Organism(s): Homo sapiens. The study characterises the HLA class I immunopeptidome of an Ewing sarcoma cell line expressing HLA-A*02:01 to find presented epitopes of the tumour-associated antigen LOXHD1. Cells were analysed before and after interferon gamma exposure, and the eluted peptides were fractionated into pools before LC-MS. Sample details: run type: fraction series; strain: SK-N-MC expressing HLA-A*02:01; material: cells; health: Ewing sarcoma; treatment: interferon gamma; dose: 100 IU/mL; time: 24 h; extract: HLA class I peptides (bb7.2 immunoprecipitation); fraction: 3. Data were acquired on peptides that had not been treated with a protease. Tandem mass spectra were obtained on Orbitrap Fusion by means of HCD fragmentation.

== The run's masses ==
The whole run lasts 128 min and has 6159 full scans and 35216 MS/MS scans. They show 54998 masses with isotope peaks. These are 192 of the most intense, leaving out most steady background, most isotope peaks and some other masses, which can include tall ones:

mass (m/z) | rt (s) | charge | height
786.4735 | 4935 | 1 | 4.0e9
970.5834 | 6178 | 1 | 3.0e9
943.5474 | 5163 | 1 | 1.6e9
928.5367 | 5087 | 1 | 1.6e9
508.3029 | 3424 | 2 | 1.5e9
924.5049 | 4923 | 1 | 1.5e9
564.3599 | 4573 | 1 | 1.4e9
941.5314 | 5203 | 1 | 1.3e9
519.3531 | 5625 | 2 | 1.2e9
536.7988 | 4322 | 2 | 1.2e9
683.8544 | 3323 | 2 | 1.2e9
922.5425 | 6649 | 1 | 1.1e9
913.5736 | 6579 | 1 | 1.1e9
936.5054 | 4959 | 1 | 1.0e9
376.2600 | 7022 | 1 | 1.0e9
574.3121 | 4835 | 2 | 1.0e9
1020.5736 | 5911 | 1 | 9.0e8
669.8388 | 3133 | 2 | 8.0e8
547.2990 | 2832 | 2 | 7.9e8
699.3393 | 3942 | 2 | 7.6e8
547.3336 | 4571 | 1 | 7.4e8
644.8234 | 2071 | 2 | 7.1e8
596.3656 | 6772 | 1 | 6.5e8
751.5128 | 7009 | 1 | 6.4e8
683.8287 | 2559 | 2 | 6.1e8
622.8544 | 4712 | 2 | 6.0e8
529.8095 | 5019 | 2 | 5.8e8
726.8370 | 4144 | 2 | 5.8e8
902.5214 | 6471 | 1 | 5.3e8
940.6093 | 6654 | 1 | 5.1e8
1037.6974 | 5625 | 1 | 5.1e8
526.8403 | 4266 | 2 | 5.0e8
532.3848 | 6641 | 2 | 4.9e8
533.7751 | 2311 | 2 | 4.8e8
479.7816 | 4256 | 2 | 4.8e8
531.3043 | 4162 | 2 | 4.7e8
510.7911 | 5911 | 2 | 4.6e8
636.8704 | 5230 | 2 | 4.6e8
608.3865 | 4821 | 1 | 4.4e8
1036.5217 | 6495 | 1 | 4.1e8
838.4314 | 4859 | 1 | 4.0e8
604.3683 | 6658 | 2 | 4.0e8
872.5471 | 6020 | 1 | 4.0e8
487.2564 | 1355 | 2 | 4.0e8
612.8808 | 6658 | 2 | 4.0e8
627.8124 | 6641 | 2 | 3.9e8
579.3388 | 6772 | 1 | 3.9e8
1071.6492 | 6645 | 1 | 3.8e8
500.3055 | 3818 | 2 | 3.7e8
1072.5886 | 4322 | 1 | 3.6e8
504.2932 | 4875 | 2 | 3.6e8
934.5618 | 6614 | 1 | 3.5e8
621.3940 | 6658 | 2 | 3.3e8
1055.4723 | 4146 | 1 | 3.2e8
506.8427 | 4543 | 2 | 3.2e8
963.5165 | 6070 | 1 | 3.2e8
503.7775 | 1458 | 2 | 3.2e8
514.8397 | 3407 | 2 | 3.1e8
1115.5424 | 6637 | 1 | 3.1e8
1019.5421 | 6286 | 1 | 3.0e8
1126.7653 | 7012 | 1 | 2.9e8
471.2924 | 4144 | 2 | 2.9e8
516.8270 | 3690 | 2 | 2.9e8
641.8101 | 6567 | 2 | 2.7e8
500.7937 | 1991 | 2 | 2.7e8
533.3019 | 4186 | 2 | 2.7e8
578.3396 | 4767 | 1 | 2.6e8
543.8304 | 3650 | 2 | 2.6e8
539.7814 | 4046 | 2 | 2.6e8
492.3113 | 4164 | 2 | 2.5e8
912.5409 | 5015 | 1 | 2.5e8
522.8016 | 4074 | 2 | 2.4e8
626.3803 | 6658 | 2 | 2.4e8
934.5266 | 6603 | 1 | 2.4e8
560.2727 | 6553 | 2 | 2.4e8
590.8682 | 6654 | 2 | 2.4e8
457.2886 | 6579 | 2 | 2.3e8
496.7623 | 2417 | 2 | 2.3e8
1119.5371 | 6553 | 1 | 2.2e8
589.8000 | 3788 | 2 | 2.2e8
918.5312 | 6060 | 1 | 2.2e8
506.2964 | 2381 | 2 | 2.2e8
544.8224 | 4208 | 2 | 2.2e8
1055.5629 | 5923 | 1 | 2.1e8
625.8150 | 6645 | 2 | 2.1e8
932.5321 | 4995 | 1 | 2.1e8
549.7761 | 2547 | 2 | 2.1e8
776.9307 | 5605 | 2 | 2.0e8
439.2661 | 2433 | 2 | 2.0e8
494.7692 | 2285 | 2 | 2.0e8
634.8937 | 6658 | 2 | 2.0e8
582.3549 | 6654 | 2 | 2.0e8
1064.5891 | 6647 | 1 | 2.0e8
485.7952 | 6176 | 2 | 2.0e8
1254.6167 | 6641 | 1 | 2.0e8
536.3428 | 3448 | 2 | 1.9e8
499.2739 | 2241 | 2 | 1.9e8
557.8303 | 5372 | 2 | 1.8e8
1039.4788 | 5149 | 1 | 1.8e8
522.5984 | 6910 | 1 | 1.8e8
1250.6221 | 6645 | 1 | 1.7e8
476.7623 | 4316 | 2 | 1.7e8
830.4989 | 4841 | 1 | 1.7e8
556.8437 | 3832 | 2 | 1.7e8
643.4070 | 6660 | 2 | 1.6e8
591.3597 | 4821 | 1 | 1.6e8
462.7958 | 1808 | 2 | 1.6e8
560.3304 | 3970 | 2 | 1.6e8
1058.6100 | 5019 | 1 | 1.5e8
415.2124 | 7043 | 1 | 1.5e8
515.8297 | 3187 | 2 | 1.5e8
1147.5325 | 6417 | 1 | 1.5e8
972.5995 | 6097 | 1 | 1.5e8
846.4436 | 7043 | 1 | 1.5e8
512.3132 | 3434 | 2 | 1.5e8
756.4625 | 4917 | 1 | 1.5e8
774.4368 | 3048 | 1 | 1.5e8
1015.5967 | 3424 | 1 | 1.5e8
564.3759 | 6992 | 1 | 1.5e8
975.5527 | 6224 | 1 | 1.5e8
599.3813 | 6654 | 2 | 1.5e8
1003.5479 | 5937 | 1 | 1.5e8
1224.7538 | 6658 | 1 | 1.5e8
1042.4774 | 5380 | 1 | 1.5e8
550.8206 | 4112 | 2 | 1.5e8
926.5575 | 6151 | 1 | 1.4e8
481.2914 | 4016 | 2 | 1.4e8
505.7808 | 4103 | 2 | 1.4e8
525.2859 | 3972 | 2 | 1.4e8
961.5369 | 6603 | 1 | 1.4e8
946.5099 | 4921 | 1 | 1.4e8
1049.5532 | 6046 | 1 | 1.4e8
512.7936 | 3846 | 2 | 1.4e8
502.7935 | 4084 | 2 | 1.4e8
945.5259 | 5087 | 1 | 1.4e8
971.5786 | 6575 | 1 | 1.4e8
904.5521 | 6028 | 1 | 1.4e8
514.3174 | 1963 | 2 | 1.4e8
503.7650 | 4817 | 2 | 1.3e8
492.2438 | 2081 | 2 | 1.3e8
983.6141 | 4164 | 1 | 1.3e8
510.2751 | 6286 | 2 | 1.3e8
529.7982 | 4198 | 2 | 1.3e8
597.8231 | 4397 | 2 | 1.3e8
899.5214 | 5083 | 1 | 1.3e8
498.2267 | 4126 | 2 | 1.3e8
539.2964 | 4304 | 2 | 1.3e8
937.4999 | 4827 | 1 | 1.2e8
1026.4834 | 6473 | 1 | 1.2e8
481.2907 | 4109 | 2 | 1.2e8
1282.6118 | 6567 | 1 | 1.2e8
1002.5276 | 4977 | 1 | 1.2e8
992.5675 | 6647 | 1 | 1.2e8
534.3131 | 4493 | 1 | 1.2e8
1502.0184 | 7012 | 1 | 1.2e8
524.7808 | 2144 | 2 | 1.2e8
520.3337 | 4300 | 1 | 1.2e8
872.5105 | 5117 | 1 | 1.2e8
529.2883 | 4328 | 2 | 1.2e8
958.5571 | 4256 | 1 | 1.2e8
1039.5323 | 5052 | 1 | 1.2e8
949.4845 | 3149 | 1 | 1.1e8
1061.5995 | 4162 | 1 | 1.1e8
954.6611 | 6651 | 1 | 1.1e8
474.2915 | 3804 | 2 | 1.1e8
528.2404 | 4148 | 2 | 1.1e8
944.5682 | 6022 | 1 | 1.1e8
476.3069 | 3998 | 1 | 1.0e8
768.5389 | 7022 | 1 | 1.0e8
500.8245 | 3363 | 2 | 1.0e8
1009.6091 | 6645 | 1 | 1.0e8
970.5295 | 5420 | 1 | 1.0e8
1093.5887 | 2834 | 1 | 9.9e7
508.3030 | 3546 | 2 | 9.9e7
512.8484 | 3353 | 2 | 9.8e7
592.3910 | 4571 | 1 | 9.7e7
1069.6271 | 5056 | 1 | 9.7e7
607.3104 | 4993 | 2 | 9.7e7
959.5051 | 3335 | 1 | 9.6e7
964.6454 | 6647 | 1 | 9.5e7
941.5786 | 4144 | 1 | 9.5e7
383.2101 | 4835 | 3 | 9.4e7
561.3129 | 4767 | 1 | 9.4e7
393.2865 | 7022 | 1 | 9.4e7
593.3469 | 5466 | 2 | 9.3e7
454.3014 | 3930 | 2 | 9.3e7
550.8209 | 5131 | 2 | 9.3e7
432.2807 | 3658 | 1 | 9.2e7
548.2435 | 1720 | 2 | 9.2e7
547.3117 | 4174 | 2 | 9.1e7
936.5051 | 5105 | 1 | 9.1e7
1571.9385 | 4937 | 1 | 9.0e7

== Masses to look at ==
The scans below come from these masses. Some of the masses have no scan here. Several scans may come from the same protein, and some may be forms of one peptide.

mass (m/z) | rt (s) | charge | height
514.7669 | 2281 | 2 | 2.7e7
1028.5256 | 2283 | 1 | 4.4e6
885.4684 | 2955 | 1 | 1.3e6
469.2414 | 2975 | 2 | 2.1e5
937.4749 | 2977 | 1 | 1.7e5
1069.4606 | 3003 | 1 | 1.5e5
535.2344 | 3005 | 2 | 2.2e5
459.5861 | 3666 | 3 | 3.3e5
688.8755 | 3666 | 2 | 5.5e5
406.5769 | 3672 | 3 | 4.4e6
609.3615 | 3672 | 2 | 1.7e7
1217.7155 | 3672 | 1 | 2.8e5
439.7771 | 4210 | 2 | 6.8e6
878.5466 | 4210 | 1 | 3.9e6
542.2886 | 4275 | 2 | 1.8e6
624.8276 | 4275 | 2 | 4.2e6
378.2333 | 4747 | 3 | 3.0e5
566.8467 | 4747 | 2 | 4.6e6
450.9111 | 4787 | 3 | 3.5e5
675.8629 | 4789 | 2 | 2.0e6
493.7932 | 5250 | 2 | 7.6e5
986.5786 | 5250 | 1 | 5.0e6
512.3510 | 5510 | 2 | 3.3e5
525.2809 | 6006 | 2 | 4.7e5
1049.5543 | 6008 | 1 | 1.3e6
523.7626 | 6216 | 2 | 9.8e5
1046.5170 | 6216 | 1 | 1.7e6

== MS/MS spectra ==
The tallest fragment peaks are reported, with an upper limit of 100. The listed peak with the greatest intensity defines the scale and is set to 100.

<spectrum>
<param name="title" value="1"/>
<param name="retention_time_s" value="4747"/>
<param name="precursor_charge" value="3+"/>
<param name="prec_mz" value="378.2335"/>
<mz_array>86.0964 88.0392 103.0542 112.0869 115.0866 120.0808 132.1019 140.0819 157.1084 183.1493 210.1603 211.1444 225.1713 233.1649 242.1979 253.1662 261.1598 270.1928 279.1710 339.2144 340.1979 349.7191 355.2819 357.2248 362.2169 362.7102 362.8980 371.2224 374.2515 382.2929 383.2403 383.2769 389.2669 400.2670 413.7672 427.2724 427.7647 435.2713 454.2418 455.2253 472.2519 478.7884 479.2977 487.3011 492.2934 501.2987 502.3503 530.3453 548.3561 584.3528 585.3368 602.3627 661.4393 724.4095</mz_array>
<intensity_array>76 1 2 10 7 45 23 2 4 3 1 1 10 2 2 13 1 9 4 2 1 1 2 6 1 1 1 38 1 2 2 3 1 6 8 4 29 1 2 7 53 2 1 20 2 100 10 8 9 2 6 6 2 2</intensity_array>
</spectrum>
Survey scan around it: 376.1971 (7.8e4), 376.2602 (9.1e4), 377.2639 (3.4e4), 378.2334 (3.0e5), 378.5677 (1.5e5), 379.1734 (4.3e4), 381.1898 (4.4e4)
Likeliest peptide: RISDIRLFI (confident, 99%)
Peak identities: Imm-L/I at 86.0964; Imm-D at 88.0392; Imm-R-NH3 at 112.0869; Imm-F at 120.0808; y1 at 132.1019; a2 at 242.1979; b2-NH3 at 253.1662; y2-H2O at 261.1598; b2 at 270.1928; y2 at 279.1710; b3-H2O at 339.2144; b3-NH3 at 340.1979; b3 at 357.2248; b6-H2O++ at 362.2169; b6-NH3++ at 362.7102; b6++ at 371.2224; IRL internal at 383.2769; b7++ at 427.7647; b4-H2O at 454.2418; b4-NH3 at 455.2253; b4 at 472.2519; b8-H2O++ at 492.2934; b8++ at 501.2987; y4-H2O at 530.3453; y4 at 548.3561; b5 at 585.3368; y5 at 661.4393; b6-NH3 at 724.4095

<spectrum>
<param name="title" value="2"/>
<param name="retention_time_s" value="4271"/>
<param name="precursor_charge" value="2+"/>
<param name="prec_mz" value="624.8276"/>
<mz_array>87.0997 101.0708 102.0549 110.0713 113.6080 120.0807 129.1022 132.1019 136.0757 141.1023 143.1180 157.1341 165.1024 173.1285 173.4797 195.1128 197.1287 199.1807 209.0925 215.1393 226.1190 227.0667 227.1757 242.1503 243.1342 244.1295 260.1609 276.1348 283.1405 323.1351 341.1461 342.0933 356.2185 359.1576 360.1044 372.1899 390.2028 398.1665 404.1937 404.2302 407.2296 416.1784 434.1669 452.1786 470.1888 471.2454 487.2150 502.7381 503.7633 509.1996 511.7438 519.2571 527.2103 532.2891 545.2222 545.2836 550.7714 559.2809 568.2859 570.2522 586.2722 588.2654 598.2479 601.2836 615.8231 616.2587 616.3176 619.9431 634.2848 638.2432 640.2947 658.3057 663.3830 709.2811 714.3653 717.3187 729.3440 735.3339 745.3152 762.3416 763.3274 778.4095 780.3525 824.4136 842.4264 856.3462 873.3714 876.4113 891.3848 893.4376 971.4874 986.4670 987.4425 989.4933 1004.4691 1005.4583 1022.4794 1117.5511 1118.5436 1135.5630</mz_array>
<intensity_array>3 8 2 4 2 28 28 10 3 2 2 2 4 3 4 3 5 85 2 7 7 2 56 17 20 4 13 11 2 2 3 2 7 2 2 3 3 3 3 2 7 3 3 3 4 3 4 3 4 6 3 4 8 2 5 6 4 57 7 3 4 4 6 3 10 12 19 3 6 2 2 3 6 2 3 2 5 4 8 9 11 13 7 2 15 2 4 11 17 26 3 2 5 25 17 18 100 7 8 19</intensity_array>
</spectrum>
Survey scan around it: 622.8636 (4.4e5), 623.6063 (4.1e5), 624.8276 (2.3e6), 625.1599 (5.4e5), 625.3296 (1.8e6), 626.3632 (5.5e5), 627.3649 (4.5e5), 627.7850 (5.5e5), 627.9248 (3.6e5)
Likeliest peptide: ILEDDKGAFQL (confident, 99%)
Peak identities: Imm-Q at 101.0708; Imm-E at 102.0549; Imm-F at 120.0807; y1 at 132.1019; a2 at 199.1807; b2 at 227.1757; y2-H2O at 242.1503; y2-NH3 at 243.1342; DK internal at 244.1295; y2 at 260.1609; FQ internal at 276.1348; EDD-H2O internal at 342.0933; b3 at 356.2185; DDK internal at 359.1576; EDD internal at 360.1044; DKGA internal at 372.1899; y3-NH3 at 390.2028; GAFQ internal at 404.1937; KGAF internal at 404.2302; y3 at 407.2296; DDKG internal at 416.1784; b4 at 471.2454; y9-H2O++ at 502.7381; y9++ at 511.7438; b10-NH3++ at 550.7714; b10++ at 559.2809; y10++ at 568.2859; b5 at 586.2722; prec-H2O++ at 615.8231; prec-NH3++ at 616.3176; y6 at 663.3830; b6 at 714.3653; y7 at 778.4095; b8-H2O at 824.4136; b8 at 842.4264; y8-NH3 at 876.4113; y8 at 893.4376; b9-H2O at 971.4874; b9 at 989.4933; y9-H2O at 1004.4691; y9-NH3 at 1005.4583; y9 at 1022.4794; b10 at 1117.5511; y10-NH3 at 1118.5436; y10 at 1135.5630

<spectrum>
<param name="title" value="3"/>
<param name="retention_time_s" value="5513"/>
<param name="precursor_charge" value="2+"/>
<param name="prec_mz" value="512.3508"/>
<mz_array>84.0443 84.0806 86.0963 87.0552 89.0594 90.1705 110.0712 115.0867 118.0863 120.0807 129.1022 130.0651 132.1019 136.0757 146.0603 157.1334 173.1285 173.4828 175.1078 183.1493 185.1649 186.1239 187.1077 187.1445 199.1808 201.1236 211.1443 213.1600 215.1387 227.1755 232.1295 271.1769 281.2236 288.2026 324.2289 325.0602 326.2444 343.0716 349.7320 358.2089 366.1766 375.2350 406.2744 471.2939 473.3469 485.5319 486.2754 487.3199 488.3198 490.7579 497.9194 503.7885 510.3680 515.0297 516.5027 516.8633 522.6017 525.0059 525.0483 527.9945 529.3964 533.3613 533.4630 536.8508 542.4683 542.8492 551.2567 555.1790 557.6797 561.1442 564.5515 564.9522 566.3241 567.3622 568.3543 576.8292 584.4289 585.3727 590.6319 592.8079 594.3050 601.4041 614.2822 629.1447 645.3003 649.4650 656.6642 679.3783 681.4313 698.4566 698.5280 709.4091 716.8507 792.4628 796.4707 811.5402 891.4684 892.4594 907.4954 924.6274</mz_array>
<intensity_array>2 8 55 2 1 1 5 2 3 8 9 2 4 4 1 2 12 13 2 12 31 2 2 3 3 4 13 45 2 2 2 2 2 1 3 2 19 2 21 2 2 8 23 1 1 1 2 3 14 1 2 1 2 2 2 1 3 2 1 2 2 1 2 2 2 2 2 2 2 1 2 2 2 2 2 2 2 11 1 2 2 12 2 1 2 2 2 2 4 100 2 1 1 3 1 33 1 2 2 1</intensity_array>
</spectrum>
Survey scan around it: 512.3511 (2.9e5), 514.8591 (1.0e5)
Likeliest peptide: VILPLISRL (confident, 99%)
Peak identities: Imm-L/I at 86.0963; y1 at 132.1019; IS-CO internal at 173.1285; LP-CO internal at 183.1493; a2 at 185.1649; IL-CO internal at 199.1808; IS internal at 201.1236; LP internal at 211.1443; b2 at 213.1600; IL internal at 227.1755; y2-NH3 at 271.1769; y2 at 288.2026; ILP internal at 324.2289; b3 at 326.2444; y6++ at 349.7320; y3-NH3 at 358.2089; y3 at 375.2350; y7++ at 406.2744; y4-NH3 at 471.2939; y4 at 488.3198; PLISR internal at 567.3622; y5 at 601.4041; b6 at 649.4650; y6-NH3 at 681.4313; y6 at 698.4566; y7 at 811.5402; y8 at 924.6274

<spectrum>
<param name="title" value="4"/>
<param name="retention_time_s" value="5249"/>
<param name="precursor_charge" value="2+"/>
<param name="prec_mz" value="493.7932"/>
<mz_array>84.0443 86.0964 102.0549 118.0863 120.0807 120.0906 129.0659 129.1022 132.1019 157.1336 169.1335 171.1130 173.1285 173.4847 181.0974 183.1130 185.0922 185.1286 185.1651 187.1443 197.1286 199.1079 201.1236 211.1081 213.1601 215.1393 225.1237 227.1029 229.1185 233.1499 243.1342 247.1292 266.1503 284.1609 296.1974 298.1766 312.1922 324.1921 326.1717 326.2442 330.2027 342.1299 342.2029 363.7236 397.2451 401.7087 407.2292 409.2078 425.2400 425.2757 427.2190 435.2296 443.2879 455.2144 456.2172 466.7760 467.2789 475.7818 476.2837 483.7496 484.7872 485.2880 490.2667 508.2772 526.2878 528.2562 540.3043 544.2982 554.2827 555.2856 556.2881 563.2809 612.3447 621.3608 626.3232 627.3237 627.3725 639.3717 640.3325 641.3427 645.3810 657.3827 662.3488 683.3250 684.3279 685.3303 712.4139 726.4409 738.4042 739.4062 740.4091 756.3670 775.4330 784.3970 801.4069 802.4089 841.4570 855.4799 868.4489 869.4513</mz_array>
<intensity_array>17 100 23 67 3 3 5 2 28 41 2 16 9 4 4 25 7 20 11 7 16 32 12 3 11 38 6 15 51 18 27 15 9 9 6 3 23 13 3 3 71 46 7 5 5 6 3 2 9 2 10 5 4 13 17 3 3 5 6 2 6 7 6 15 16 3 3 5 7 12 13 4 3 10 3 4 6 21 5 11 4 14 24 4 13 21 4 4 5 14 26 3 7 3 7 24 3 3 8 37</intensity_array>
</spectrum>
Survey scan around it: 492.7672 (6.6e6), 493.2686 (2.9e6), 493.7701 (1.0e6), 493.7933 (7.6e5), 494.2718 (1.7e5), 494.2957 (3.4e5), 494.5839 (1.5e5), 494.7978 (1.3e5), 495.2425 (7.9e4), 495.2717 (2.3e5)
Likeliest peptide: EIVTTIPTI (confident, 99%)
Peak identities: Imm-E-H2O at 84.0443; Imm-L/I at 86.0964; a1 at 102.0549; y1 at 132.1019; a2 at 215.1393; b2-H2O at 225.1237; y2 at 233.1499; b2 at 243.1342; y3-H2O at 312.1922; b3-H2O at 324.1921; y3 at 330.2027; b3 at 342.2029; b4-H2O at 425.2400; y4-H2O at 425.2757; y4 at 443.2879; prec-H2O++ at 484.7872; prec-H2O++ iso1 at 485.2880; b5-H2O at 526.2878; b5 at 544.2982; y6-H2O at 627.3725; b6-H2O at 639.3717; y6 at 645.3810; b6 at 657.3827; y7-H2O at 726.4409; b8 at 855.4799

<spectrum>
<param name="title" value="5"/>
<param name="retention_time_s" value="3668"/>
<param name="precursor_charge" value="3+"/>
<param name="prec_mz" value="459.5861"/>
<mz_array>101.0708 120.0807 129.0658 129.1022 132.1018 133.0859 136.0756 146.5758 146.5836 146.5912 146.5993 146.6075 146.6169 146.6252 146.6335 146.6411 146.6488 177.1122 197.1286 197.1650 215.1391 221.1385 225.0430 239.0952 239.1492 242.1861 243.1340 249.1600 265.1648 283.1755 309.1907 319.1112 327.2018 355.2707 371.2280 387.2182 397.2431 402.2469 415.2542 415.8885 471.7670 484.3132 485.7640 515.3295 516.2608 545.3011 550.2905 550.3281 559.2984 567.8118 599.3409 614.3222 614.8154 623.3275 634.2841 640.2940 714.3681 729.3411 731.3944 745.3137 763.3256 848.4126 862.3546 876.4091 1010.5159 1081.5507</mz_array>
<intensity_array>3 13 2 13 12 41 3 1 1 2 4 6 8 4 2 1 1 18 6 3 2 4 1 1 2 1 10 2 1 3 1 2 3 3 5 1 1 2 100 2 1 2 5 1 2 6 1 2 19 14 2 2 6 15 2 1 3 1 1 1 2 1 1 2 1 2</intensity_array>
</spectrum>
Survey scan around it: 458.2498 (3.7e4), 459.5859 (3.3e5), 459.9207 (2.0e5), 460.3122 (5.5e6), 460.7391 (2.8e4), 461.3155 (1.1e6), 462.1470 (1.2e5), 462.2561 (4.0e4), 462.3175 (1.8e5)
Against scan 2, the neutral mass is about 128.10 Da heavier. Shared peaks include scan 2's y1. Moved by the same mass, divided by the ion's charge: that scan's b2 to 355.2707 (b3 here), b3 to 484.3132 (b4 here), b4 to 599.3409 (b5 here), b5 to 714.3681 (b6 here), b10++ to 623.3275 (b11++ here).
Likeliest peptide: KILEDDKGAFQL (confident, 99%)
Peak identities: Imm-Q at 101.0708; Imm-F at 120.0807; y1 at 132.1018; b2 at 242.1861; y2-NH3 at 243.1340; b3 at 355.2707; b4 at 484.3132; b9++ at 485.7640; b10-H2O++ at 550.2905; b10++ at 559.2984; b5 at 599.3409; b11-H2O++ at 614.3222; b11-NH3++ at 614.8154; b11++ at 623.3275; b6 at 714.3681; y8-NH3 at 876.4091

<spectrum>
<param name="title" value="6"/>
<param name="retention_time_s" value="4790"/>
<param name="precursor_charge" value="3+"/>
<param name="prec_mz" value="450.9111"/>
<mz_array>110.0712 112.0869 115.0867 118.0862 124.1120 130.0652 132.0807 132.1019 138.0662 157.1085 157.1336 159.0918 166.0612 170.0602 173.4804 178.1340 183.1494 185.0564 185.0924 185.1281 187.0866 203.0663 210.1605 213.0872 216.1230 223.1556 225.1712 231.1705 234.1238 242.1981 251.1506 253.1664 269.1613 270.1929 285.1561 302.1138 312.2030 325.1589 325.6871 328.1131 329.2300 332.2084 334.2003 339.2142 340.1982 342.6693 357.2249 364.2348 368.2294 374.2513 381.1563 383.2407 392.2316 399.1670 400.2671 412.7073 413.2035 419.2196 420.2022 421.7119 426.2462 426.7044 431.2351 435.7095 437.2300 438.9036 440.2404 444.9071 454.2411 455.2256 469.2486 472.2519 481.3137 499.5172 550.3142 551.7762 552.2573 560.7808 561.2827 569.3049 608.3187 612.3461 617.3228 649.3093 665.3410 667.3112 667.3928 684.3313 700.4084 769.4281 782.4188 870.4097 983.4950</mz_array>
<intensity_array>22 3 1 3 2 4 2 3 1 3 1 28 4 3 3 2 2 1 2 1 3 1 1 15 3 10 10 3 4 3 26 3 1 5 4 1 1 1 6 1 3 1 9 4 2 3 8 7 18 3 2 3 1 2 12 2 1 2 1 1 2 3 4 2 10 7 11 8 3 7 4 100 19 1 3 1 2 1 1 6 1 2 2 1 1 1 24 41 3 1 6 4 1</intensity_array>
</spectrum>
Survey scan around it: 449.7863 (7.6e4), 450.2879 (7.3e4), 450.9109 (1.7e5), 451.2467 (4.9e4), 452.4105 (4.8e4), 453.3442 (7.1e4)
Likeliest peptide: RLSDPDWIHLV (confident, 99%)
Peak identities: Imm-H at 110.0712; Imm-R-NH3 at 112.0869; y1 at 118.0862; Imm-W at 159.0918; SD-H2O internal at 185.0564; DP-CO internal at 185.0924; SD internal at 203.0663; DP internal at 213.0872; IH-CO internal at 223.1556; y2 at 231.1705; a2 at 242.1981; IH internal at 251.1506; b2-NH3 at 253.1664; b2 at 270.1929; b5++ at 285.1561; DW internal at 302.1138; DPD internal at 328.1131; a3 at 329.2300; y5++ at 334.2003; b3-H2O at 339.2142; b3-NH3 at 340.1982; b6++ at 342.6693; b3 at 357.2249; IHL internal at 364.2348; y3 at 368.2294; PDW internal at 399.1670; LSDP internal at 413.2035; b7-H2O++ at 426.7044; y7-H2O++ at 431.2351; b7++ at 435.7095; WIH internal at 437.2300; y7++ at 440.2404; prec-H2O+++ at 444.9071; b4-H2O at 454.2411; b4-NH3 at 455.2256; b4 at 472.2519; y4 at 481.3137; WIHL internal at 550.3142; b9-H2O++ at 551.7762; DWIH internal at 552.2573; b9++ at 560.7808; b9++ iso1 at 561.2827; b5 at 569.3049; b10-H2O++ at 608.3187; b10++ at 617.3228; PDWIH internal at 649.3093; b6-NH3 at 667.3112; y5 at 667.3928; b6 at 684.3313; y6 at 782.4188; b7 at 870.4097; b8 at 983.4950

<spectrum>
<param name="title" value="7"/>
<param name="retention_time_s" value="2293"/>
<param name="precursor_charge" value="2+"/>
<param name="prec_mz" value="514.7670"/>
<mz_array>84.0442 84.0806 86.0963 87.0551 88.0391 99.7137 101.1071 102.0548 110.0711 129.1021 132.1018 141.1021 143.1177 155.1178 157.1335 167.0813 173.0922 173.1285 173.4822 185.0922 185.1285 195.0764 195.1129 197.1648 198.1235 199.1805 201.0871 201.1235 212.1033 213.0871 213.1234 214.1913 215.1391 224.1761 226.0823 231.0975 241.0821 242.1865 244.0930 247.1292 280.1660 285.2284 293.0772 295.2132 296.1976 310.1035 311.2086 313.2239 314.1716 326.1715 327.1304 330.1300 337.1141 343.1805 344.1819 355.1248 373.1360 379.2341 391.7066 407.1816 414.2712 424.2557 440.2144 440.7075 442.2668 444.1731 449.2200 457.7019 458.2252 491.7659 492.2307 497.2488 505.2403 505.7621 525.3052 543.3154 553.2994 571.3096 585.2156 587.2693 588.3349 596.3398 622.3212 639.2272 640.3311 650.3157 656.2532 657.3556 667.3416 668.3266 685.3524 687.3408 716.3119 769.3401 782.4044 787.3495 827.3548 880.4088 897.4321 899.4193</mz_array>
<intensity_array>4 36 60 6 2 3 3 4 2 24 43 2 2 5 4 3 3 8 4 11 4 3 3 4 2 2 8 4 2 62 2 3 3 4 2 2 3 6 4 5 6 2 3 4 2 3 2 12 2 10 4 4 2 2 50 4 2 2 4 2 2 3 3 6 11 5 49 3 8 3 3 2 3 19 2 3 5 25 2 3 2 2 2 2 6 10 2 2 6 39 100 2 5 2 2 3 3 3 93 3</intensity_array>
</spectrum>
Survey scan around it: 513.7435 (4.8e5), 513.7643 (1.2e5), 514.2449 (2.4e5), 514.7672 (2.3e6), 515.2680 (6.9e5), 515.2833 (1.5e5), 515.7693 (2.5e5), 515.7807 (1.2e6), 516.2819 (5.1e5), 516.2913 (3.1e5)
Likeliest peptide: KLAEENPDL (confident, 99%)
Peak identities: Imm-E-H2O at 84.0442; Imm-K-NH3 at 84.0806; Imm-L/I at 86.0963; Imm-N at 87.0551; Imm-D at 88.0391; a1 at 101.1071; Imm-E at 102.0548; y1 at 132.1018; LA-CO internal at 157.1335; AE-CO internal at 173.0922; PD-CO internal at 185.0922; LA internal at 185.1285; AE internal at 201.0871; NP internal at 212.1033; PD internal at 213.0871; b4-NH3++ at 213.1234; a2 at 214.1913; b2-H2O at 224.1761; EN-H2O internal at 226.0823; b2 at 242.1865; EN internal at 244.0930; y2 at 247.1292; a3 at 285.2284; b3-H2O at 295.2132; b3-NH3 at 296.1976; b3 at 313.2239; LAE internal at 314.1716; y3-H2O at 326.1715; NPD internal at 327.1304; AEE internal at 330.1300; b6++ at 343.1805; y3 at 344.1819; EEN-H2O internal at 355.1248; EEN internal at 373.1360; b7++ at 391.7066; a4 at 414.2712; b4-H2O at 424.2557; y4-H2O at 440.2144; b8-NH3++ at 440.7075; b4 at 442.2668; AEEN internal at 444.1731; b8++ at 449.2200; y4 at 458.2252; prec-H2O++ at 505.7621; a5 at 543.3154; b5-H2O at 553.2994; b5 at 571.3096; y5 at 587.2693; a6 at 657.3556; b6-H2O at 667.3416; b6-NH3 at 668.3266; b6 at 685.3524; y6 at 716.3119; y7-H2O at 769.3401; b7 at 782.4044; y7 at 787.3495; b8-NH3 at 880.4088; b8 at 897.4321

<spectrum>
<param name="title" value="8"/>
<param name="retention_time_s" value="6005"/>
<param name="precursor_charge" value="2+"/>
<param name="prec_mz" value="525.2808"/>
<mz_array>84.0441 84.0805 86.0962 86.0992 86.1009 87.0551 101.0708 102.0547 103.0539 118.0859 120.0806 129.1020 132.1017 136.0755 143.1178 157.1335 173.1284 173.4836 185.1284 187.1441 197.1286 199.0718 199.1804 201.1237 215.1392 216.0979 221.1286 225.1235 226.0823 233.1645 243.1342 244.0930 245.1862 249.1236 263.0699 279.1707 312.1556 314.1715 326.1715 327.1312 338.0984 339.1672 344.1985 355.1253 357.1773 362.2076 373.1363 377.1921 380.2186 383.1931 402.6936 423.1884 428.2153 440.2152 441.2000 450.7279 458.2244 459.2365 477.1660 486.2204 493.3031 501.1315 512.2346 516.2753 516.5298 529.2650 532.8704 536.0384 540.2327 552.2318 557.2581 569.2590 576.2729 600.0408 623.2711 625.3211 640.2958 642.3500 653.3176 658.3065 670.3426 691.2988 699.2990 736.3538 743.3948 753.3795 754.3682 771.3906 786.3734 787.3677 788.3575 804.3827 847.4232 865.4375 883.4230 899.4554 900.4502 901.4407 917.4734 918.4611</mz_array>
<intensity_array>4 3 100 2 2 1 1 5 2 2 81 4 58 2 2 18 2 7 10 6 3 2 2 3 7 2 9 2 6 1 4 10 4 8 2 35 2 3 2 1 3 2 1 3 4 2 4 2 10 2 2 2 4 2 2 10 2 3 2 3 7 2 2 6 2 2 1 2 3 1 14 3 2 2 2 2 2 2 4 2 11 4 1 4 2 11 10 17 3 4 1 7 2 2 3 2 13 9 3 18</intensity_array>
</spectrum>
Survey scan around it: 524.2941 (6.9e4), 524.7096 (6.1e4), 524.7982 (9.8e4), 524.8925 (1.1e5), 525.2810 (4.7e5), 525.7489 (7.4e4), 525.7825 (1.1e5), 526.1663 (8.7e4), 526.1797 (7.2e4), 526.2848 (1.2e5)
Likeliest peptide: ALENELTFL (confident, 99%)
Peak identities: Imm-E-H2O at 84.0441; Imm-L/I at 86.0962; Imm-N at 87.0551; Imm-E at 102.0547; Imm-F at 120.0806; y1 at 132.1017; a2 at 157.1335; b2 at 185.1284; LT-CO internal at 187.1441; LT-H2O internal at 197.1286; LT internal at 215.1392; EN-CO internal at 216.0979; TF-CO internal at 221.1286; LE-H2O internal at 225.1235; EN-H2O internal at 226.0823; LE internal at 243.1342; EN internal at 244.0930; TF internal at 249.1236; y2 at 279.1707; b3 at 314.1715; LEN-H2O internal at 339.1672; ENE-H2O internal at 355.1253; LEN internal at 357.1773; y3-H2O at 362.2076; ENE internal at 373.1363; y3 at 380.2186; b4 at 428.2153; NELT internal at 458.2244; LENE internal at 486.2204; y4 at 493.3031; prec-H2O++ at 516.2753; a5 at 529.2650; b5-NH3 at 540.2327; b5 at 557.2581; a6 at 642.3500; b6-NH3 at 653.3176; b6 at 670.3426; a7 at 743.3948; b7-H2O at 753.3795; b7-NH3 at 754.3682; b7 at 771.3906; y7-H2O at 847.4232; y7 at 865.4375; b8-H2O at 900.4502; b8-NH3 at 901.4407; b8 at 918.4611

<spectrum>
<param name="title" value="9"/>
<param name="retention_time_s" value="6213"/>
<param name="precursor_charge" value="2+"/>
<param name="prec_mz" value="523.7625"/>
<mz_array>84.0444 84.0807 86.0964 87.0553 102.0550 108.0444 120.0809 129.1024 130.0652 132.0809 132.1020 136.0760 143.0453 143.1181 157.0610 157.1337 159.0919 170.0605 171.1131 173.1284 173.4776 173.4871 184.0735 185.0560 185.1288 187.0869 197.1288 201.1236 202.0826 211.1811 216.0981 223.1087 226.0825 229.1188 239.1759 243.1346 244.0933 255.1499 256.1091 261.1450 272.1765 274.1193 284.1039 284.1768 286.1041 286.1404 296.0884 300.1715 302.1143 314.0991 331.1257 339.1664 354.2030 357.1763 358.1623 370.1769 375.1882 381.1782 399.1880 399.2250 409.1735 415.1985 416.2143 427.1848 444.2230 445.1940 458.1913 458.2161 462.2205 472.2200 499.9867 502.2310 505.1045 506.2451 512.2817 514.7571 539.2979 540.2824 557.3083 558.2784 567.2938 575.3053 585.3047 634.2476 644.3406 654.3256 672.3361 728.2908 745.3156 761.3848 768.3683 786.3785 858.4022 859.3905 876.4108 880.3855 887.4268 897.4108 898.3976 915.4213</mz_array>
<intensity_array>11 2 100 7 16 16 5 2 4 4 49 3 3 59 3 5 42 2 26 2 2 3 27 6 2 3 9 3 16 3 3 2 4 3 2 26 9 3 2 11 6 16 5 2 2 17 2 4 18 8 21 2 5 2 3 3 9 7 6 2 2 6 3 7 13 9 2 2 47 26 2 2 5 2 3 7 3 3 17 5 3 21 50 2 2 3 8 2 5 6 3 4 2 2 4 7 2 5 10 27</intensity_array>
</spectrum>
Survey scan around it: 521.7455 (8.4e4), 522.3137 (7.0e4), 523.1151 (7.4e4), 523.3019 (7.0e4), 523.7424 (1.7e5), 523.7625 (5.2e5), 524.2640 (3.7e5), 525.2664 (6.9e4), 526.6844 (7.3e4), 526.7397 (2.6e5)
Likeliest peptide: GLDWLSNEL (confident, 99%)
Peak identities: Imm-E-H2O at 84.0444; Imm-L/I at 86.0964; Imm-N at 87.0553; Imm-E at 102.0550; y1 at 132.1020; a2 at 143.1181; Imm-W at 159.0919; b2 at 171.1131; LS-CO internal at 173.1284; SN-H2O internal at 184.0735; LS internal at 201.1236; SN internal at 202.0826; NE-CO internal at 216.0981; NE-H2O internal at 226.0825; LD internal at 229.1188; y2-H2O at 243.1346; NE internal at 244.0933; y2 at 261.1450; WL-CO internal at 272.1765; DW-CO internal at 274.1193; b3 at 286.1404; WL internal at 300.1715; DW internal at 302.1143; SNE internal at 331.1257; y3-H2O at 357.1763; y3-NH3 at 358.1623; y3 at 375.1882; LDW internal at 415.1985; a4 at 444.2230; y4-NH3 at 445.1940; y4 at 462.2205; b4 at 472.2200; DWLS internal at 502.2310; prec-H2O++ at 514.7571; a5 at 557.3083; y5-NH3 at 558.2784; b5-H2O at 567.2938; y5 at 575.3053; b5 at 585.3047; a6 at 644.3406; b6-H2O at 654.3256; b6 at 672.3361; y6 at 761.3848; b7-H2O at 768.3683; b7 at 786.3785; y7-H2O at 858.4022; y7-NH3 at 859.3905; y7 at 876.4108; a8 at 887.4268; b8-H2O at 897.4108; b8-NH3 at 898.3976; b8 at 915.4213

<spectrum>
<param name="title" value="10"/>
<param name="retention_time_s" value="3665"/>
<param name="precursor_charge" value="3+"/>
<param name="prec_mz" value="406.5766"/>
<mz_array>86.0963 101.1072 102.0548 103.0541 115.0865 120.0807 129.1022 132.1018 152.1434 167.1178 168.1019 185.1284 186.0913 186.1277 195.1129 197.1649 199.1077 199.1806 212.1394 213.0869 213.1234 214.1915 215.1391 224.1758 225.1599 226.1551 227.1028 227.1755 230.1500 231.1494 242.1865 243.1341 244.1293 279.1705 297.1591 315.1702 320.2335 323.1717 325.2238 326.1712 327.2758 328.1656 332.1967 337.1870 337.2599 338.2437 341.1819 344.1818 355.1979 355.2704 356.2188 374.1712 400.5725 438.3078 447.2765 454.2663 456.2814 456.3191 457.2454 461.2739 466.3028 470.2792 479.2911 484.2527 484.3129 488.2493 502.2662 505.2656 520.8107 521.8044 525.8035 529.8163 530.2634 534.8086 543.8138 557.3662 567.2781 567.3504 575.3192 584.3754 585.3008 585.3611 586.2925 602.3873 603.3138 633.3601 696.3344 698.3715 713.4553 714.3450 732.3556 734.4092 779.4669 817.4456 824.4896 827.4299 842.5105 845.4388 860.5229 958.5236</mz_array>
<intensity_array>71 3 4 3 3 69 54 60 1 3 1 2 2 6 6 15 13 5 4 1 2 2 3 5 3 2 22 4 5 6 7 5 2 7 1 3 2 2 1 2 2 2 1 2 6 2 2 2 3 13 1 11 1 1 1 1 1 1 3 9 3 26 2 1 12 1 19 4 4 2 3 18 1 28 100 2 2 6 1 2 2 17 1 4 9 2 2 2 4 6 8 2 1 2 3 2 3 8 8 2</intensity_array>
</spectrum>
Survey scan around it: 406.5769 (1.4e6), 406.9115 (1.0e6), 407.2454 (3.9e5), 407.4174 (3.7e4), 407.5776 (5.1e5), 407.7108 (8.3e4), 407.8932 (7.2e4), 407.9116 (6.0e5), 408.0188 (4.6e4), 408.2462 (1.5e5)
Likeliest peptide: KLLETKPEFL (confident, 99%)
Peak identities: Imm-L/I at 86.0963; a1 at 101.1072; Imm-E at 102.0548; Imm-F at 120.0807; y1 at 132.1018; PE-CO internal at 199.1077; LL-CO internal at 199.1806; TK-H2O internal at 212.1394; a2 at 214.1915; LE-CO internal at 215.1391; b2-H2O at 224.1758; b2-NH3 at 225.1599; KP internal at 226.1551; PE internal at 227.1028; LL internal at 227.1755; TK internal at 230.1500; b2 at 242.1865; LE internal at 243.1341; y2 at 279.1705; LET-H2O internal at 326.1712; a3 at 327.2758; KPE-H2O internal at 337.1870; b3-H2O at 337.2599; b3-NH3 at 338.2437; LET internal at 344.1818; KPE internal at 355.1979; b3 at 355.2704; LLE internal at 356.2188; PEF internal at 374.1712; prec-H2O+++ at 400.5725; a4 at 456.3191; b8-H2O++ at 461.2739; b4-H2O at 466.3028; b8++ at 470.2792; b4 at 484.3129; KPEF internal at 502.2662; y4 at 505.2656; b9-H2O++ at 534.8086; b9++ at 543.8138; a5 at 557.3662; b5-H2O at 567.3504; b5 at 585.3611; y5 at 633.3601; b6 at 713.4553; y6 at 734.4092; y7-H2O at 845.4388; y8-H2O at 958.5236

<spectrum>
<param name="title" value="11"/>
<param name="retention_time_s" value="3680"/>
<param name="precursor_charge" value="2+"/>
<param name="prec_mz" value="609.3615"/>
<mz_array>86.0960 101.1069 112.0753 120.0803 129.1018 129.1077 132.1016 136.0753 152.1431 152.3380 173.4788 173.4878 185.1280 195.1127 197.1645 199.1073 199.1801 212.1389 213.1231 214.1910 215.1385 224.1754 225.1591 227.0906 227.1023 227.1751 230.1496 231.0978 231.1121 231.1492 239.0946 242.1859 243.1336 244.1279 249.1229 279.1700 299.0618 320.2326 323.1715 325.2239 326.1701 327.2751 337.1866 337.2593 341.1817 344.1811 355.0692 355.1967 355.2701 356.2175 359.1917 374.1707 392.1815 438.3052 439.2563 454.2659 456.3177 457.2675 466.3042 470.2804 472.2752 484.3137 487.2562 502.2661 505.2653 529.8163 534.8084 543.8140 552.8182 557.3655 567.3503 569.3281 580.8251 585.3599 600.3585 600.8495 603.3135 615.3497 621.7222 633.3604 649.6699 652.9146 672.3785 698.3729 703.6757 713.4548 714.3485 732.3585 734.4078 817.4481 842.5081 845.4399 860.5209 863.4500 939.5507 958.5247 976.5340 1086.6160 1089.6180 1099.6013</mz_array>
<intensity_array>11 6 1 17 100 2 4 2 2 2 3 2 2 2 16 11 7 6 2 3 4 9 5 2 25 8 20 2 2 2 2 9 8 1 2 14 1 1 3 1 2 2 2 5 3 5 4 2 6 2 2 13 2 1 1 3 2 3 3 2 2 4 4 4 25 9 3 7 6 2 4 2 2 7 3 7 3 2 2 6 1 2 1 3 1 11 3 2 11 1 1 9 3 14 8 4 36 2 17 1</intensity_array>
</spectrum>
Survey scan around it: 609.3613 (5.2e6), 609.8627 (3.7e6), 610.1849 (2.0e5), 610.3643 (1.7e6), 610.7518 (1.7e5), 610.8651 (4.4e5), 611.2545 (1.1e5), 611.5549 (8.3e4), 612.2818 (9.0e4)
The same neutral mass as scan 10, in a different charge state and at about the same time. Recurring here: that scan's b6, b8++, b9++, y1, y2, y4, y5 and y6.
Likeliest peptide: KLLETKPEFL (confident, 99%)
Peak identities: Imm-L/I at 86.0960; a1 at 101.1069; Imm-F at 120.0803; y1 at 132.1016; PE-CO internal at 199.1073; LL-CO internal at 199.1801; TK-H2O internal at 212.1389; a2 at 214.1910; LE-CO internal at 215.1385; b2-H2O at 224.1754; b2-NH3 at 225.1591; PE internal at 227.1023; LL internal at 227.1751; TK internal at 230.1496; ET internal at 231.0978; b2 at 242.1859; LE internal at 243.1336; y2 at 279.1700; LET-H2O internal at 326.1701; a3 at 327.2751; KPE-H2O internal at 337.1866; b3-H2O at 337.2593; LET internal at 344.1811; KPE internal at 355.1967; b3 at 355.2701; LLE internal at 356.2175; y6-NH3++ at 359.1917; PEF internal at 374.1707; a4 at 456.3177; LLET internal at 457.2675; b4-H2O at 466.3042; b8++ at 470.2804; LETK internal at 472.2752; b4 at 484.3137; y4-H2O at 487.2562; KPEF internal at 502.2661; y4 at 505.2653; b9-H2O++ at 534.8084; b9++ at 543.8140; a5 at 557.3655; b5-H2O at 567.3503; b5 at 585.3599; prec-H2O++ at 600.3585; prec-NH3++ at 600.8495; y5-H2O at 615.3497; y5 at 633.3604; b6 at 713.4548; y6 at 734.4078; y7-H2O at 845.4399; y7 at 863.4500; b8 at 939.5507; y8-H2O at 958.5247; y8 at 976.5340; b9 at 1086.6160; y9 at 1089.6180

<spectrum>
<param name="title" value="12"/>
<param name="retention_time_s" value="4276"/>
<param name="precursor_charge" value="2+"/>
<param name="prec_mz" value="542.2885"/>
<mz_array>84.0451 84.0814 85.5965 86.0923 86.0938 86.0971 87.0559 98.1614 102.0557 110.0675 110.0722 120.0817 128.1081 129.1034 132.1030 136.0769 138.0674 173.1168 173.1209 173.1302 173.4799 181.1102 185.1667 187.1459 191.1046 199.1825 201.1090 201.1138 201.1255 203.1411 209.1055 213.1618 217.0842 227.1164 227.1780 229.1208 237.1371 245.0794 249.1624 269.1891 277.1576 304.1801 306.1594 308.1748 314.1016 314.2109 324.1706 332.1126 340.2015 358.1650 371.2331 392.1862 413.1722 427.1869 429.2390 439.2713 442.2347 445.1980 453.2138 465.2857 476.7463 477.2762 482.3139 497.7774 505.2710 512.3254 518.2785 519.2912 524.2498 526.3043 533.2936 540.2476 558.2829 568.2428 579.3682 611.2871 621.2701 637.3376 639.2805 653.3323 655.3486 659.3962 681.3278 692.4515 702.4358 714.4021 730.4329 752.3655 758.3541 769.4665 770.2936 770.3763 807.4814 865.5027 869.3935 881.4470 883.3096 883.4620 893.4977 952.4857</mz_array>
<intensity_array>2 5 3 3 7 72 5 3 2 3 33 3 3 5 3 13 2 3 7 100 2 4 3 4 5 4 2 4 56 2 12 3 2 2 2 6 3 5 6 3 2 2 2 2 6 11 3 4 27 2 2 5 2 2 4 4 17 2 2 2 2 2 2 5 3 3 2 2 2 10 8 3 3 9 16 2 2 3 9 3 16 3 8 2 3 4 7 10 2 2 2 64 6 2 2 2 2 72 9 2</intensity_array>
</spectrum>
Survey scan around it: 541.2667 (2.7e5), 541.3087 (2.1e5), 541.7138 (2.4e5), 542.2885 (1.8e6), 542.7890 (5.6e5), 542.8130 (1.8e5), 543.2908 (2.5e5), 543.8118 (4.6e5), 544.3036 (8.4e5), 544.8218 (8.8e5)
Likeliest peptide: SLIDESVHAL (confident, 99%)
Peak identities: Imm-E-H2O at 84.0451; Imm-L/I at 86.0971; Imm-E at 102.0557; Imm-H at 110.0722; y1 at 132.1030; a2 at 173.1302; HA-CO internal at 181.1102; LI-CO internal at 199.1825; b2 at 201.1255; y2 at 203.1411; HA internal at 209.1055; ES internal at 217.0842; LI internal at 227.1780; ID internal at 229.1208; VH internal at 237.1371; DE internal at 245.0794; SVH-H2O internal at 306.1594; VHA internal at 308.1748; DES-H2O internal at 314.1016; b3 at 314.2109; SVH internal at 324.1706; DES internal at 332.1126; y3 at 340.2015; IDE internal at 358.1650; b4 at 429.2390; y4 at 439.2713; y8++ at 442.2347; IDES internal at 445.1980; ESVH internal at 453.2138; b9++ at 476.7463; y5 at 526.3043; prec-H2O++ at 533.2936; b5 at 558.2829; y6-H2O at 637.3376; y6 at 655.3486; y7-H2O at 752.3655; y7 at 770.3763; b8 at 881.4470; y8 at 883.4620; b9 at 952.4857
Probable second peptide in the scan: YIDLPPPRL [z=2] - b2 at 277.1576; b3 at 392.1862; y4 at 482.3139; b4 at 505.2710; y5 at 579.3682; y6 at 692.4515; y7 at 807.4814

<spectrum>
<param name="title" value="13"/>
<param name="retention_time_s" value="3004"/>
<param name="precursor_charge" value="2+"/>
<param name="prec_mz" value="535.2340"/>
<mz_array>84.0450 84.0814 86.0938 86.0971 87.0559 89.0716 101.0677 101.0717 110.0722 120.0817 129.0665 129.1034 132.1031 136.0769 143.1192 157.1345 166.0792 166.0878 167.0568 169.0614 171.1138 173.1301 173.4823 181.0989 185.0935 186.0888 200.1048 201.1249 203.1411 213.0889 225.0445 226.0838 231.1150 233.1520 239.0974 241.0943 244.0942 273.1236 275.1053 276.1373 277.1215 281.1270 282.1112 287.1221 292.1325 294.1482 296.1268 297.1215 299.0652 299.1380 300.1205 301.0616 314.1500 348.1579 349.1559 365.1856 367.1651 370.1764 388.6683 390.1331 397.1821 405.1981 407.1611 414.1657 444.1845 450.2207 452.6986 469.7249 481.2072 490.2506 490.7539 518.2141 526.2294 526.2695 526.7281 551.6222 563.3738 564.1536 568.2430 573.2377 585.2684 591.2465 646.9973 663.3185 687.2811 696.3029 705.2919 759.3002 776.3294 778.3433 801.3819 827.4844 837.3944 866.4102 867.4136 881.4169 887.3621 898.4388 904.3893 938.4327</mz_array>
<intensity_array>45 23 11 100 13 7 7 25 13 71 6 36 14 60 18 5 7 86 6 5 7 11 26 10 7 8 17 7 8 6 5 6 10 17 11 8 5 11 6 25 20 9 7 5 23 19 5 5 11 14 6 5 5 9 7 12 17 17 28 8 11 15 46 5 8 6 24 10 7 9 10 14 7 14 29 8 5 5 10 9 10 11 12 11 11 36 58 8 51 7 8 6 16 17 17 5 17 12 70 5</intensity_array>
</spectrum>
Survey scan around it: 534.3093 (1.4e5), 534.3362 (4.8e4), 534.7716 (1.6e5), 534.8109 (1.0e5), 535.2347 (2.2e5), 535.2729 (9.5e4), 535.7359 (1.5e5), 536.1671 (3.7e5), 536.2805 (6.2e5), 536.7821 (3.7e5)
Likeliest peptide: YQDPSNAQF (confident, 99%)
Peak identities: Imm-Q-NH3 at 84.0450; Imm-N at 87.0559; Imm-Q at 101.0717; Imm-F at 120.0817; Imm-Y at 136.0769; y1 at 166.0878; SNA internal at 273.1236; b2-NH3 at 275.1053; y2-H2O at 276.1373; y2-NH3 at 277.1215; PSN-H2O internal at 281.1270; DPS-H2O internal at 282.1112; b2 at 292.1325; y2 at 294.1482; PSN internal at 299.1380; DPS internal at 300.1205; NAQ internal at 314.1500; y3-NH3 at 348.1579; y3 at 365.1856; PSNA internal at 370.1764; b3-NH3 at 390.1331; b3 at 407.1611; DPSN internal at 414.1657; prec-H2O++ at 526.2294; prec-NH3++ at 526.7281; b5-H2O at 573.2377; b5 at 591.2465; y6 at 663.3185; b6-H2O at 687.2811; b6 at 705.2919; b7-NH3 at 759.3002; b7 at 776.3294; y7 at 778.3433; b8-NH3 at 887.3621; b8 at 904.3893

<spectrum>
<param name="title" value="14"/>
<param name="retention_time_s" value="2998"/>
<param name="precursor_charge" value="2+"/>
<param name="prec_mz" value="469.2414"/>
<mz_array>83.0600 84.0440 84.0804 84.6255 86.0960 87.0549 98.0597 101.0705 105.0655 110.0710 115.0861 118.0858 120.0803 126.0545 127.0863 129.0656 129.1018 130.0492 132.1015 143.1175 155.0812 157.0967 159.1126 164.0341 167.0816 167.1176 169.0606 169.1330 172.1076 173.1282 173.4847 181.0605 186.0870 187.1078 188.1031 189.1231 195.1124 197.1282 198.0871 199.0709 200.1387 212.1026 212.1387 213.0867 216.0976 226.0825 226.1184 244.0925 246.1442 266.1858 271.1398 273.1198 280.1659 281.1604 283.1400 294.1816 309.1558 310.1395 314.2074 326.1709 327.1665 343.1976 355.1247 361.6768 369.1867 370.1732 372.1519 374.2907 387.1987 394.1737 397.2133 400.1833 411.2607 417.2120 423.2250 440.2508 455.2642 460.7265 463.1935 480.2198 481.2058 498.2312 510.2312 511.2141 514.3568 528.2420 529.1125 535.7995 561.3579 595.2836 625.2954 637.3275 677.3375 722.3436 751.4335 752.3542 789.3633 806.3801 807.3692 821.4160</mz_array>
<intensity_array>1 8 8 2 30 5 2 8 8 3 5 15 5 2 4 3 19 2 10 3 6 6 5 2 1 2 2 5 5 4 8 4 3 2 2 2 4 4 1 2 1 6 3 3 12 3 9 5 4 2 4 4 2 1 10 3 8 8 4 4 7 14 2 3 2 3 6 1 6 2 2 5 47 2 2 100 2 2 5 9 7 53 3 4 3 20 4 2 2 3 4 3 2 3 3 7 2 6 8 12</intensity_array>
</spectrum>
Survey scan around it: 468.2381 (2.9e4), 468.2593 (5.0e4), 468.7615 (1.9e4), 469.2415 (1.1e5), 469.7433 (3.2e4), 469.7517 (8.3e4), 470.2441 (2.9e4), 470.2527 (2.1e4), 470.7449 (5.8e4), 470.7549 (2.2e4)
Likeliest peptide: SQGPQPPNL (confident, 99%)
Peak identities: Imm-Q-NH3 at 84.0440; Imm-L/I at 86.0960; Imm-N at 87.0549; Imm-Q at 101.0705; y1 at 132.1015; a2 at 188.1031; b2-H2O at 198.0871; b2-NH3 at 199.0709; b2 at 216.0976; y2 at 246.1442; b3 at 273.1198; QGP internal at 283.1400; PPN internal at 309.1558; y3-NH3 at 326.1709; y3 at 343.1976; b4 at 370.1732; y4-NH3 at 423.2250; y4 at 440.2508; prec-NH3++ at 460.7265; b5-H2O at 480.2198; b5-NH3 at 481.2058; b5 at 498.2312; b6 at 595.2836; b8 at 806.3801
Probable second peptide in the scan: GVNEQPPVV [z=2] - y1 at 118.0858; b2 at 157.0967; b3 at 271.1398; y3 at 314.2074; b4 at 400.1833; y4 at 411.2607; b5 at 528.2420; b6 at 625.2954; b7 at 722.3436; b8 at 821.4160

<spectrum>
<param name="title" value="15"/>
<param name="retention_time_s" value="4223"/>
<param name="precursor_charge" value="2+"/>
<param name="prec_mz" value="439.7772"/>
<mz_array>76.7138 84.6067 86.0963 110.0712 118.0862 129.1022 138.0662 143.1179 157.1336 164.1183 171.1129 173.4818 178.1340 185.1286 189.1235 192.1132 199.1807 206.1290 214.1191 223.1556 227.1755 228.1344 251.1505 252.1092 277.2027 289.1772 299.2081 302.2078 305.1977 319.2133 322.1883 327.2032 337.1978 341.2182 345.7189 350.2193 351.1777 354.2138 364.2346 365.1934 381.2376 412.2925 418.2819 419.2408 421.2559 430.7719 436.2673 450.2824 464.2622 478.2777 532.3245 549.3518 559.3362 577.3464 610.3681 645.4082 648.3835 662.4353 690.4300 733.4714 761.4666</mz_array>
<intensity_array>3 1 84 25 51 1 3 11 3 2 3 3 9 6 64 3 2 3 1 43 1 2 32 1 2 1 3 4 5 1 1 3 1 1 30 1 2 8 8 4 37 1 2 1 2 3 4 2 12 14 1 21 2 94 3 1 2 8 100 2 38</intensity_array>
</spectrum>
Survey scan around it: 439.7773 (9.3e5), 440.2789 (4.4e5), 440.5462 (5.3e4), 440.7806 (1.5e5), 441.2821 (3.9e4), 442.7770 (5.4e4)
Likeliest peptide: HIIGGVIAV (confident, 99%)
Peak identities: Imm-L/I at 86.0963; Imm-H at 110.0712; y1 at 118.0862; IA-CO internal at 157.1336; y2-H2O at 171.1129; IA internal at 185.1286; y2 at 189.1235; II-CO internal at 199.1807; GGV internal at 214.1191; a2 at 223.1556; II internal at 227.1755; IGG internal at 228.1344; b2 at 251.1505; b6++ at 289.1772; y3 at 302.2078; IGGV internal at 327.2032; IIGG internal at 341.2182; b7++ at 345.7189; b3 at 364.2346; b8++ at 381.2376; b4 at 421.2559; prec-H2O++ at 430.7719; a5 at 450.2824; b5 at 478.2777; a6 at 549.3518; b6-H2O at 559.3362; b6 at 577.3464; a7 at 662.4353; b7 at 690.4300; a8 at 733.4714; b8 at 761.4666

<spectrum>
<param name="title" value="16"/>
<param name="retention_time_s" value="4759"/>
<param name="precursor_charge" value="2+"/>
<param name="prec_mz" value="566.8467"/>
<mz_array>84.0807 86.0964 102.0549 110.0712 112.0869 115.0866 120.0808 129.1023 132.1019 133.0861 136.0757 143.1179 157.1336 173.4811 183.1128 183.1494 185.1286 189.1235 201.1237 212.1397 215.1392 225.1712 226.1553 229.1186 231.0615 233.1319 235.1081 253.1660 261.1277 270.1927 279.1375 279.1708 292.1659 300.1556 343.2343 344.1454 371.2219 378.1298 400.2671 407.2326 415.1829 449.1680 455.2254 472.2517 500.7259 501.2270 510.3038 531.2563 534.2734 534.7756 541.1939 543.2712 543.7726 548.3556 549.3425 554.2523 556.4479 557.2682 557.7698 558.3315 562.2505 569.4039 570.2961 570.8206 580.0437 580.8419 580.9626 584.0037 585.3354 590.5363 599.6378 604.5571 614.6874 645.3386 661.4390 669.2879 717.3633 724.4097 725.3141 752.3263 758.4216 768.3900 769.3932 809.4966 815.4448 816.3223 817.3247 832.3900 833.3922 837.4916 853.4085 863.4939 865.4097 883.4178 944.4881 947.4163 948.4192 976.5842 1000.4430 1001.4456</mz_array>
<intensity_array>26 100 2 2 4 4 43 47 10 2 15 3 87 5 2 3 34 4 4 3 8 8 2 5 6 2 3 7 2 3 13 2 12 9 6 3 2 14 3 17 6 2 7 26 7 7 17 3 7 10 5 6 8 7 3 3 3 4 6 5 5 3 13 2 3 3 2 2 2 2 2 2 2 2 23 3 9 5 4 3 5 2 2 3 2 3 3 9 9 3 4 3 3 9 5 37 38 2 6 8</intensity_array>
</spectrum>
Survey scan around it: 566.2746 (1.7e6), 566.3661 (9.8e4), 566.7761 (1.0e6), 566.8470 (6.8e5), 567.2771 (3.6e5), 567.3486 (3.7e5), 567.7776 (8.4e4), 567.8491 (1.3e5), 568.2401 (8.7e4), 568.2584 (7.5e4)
The same neutral mass as scan 1, at another charge and at about the same time. The peaks in common include that scan's b2, b4, b5, b6++, y1, y2, y4 and y5.
Likeliest peptide: RISDIRLFI (confident, 99%)
Peak identities: Imm-L/I at 86.0964; Imm-R-NH3 at 112.0869; Imm-F at 120.0808; y1 at 132.1019; b2-NH3 at 253.1660; b2 at 270.1927; y2 at 279.1708; b6++ at 371.2219; b4-NH3 at 455.2254; b4 at 472.2517; y4 at 548.3556; prec-NH3++ at 558.3315; b5 at 585.3354; y5 at 661.4390; b6-NH3 at 724.4097; b7-NH3 at 837.4916; y7 at 863.4939; y8 at 976.5842
Probable second peptide in the scan: ALDDFYKM(ox)L [z=2] - b2 at 185.1286; y2 at 279.1375; b3 at 300.1556; y3 at 407.2326; b4 at 415.1829; b5 at 562.2505; y4 at 570.2961; y5 at 717.3633; b6 at 725.3141; y6 at 832.3900; b7 at 853.4085; y7 at 947.4163; b8 at 1000.4430

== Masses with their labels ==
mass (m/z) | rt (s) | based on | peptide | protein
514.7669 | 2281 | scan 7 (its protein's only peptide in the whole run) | KLAEENPDL | GDAP1 (rests on one peptide)
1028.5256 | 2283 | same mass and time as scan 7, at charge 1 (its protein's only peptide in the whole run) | KLAEENPDL | GDAP1 (rests on one peptide)
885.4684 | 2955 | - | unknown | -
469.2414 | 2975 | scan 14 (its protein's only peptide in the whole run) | SQGPQPPNL | GPANK1 (rests on one peptide)
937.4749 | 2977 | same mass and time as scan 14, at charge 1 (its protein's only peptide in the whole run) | SQGPQPPNL | GPANK1 (rests on one peptide)
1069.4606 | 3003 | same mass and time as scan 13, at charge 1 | YQDPSNAQF | NSFL1C
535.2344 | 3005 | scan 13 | YQDPSNAQF | NSFL1C
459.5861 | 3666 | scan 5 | KILEDDKGAFQL | FBXO5
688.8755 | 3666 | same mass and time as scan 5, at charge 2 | KILEDDKGAFQL | FBXO5
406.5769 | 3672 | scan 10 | KLLETKPEFL | ARHGAP35
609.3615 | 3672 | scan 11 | KLLETKPEFL | ARHGAP35
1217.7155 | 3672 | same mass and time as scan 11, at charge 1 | KLLETKPEFL | ARHGAP35
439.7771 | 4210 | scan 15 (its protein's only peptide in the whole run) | HIIGGVIAV | TSPAN31 (rests on one peptide)
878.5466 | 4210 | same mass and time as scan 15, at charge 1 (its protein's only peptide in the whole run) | HIIGGVIAV | TSPAN31 (rests on one peptide)
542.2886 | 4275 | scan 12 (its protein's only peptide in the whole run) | SLIDESVHAL | PIK3C3 (rests on one peptide)
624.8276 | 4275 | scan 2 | ILEDDKGAFQL | FBXO5
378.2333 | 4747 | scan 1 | RISDIRLFI | NSFL1C
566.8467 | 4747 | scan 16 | RISDIRLFI | NSFL1C
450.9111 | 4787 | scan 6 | RLSDPDWIHLV | SNX19
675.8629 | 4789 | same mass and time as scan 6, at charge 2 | RLSDPDWIHLV | SNX19
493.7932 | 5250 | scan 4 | EIVTTIPTI | ARF4 (or a close relative)
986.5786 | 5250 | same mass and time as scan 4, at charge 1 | EIVTTIPTI | ARF4 (or a close relative)
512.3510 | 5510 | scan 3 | VILPLISRL | SNX19
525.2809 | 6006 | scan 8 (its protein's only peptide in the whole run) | ALENELTFL | MTFR2 (rests on one peptide)
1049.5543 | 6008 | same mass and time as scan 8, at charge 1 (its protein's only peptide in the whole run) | ALENELTFL | MTFR2 (rests on one peptide)
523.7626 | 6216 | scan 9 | GLDWLSNEL | ARF4
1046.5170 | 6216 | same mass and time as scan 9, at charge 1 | GLDWLSNEL | ARF4

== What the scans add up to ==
- Scans 1, 13 and 16: 2 peptides of NSFL1 cofactor p47 (NSFL1C, Q9UNZ2). These scans cover residues 201-209 and 317-325 of its 370 residues.
- Scans 2 and 5: 2 peptides of F-box only protein 5 (FBXO5, Q9UKT4). These scans cover residues 283-294 of its 447 residues.
- Scans 3 and 6: 2 peptides of Sorting nexin-19 (SNX19, Q92543). These scans cover residues 246-263 of its 992 residues.
- Scans 4 and 9: 2 peptides of ADP-ribosylation factor 4 (ARF4, P18085). These scans cover residues 41-49 and 169-177 of its 180 residues. 1 of the peptides could also come from a close relative.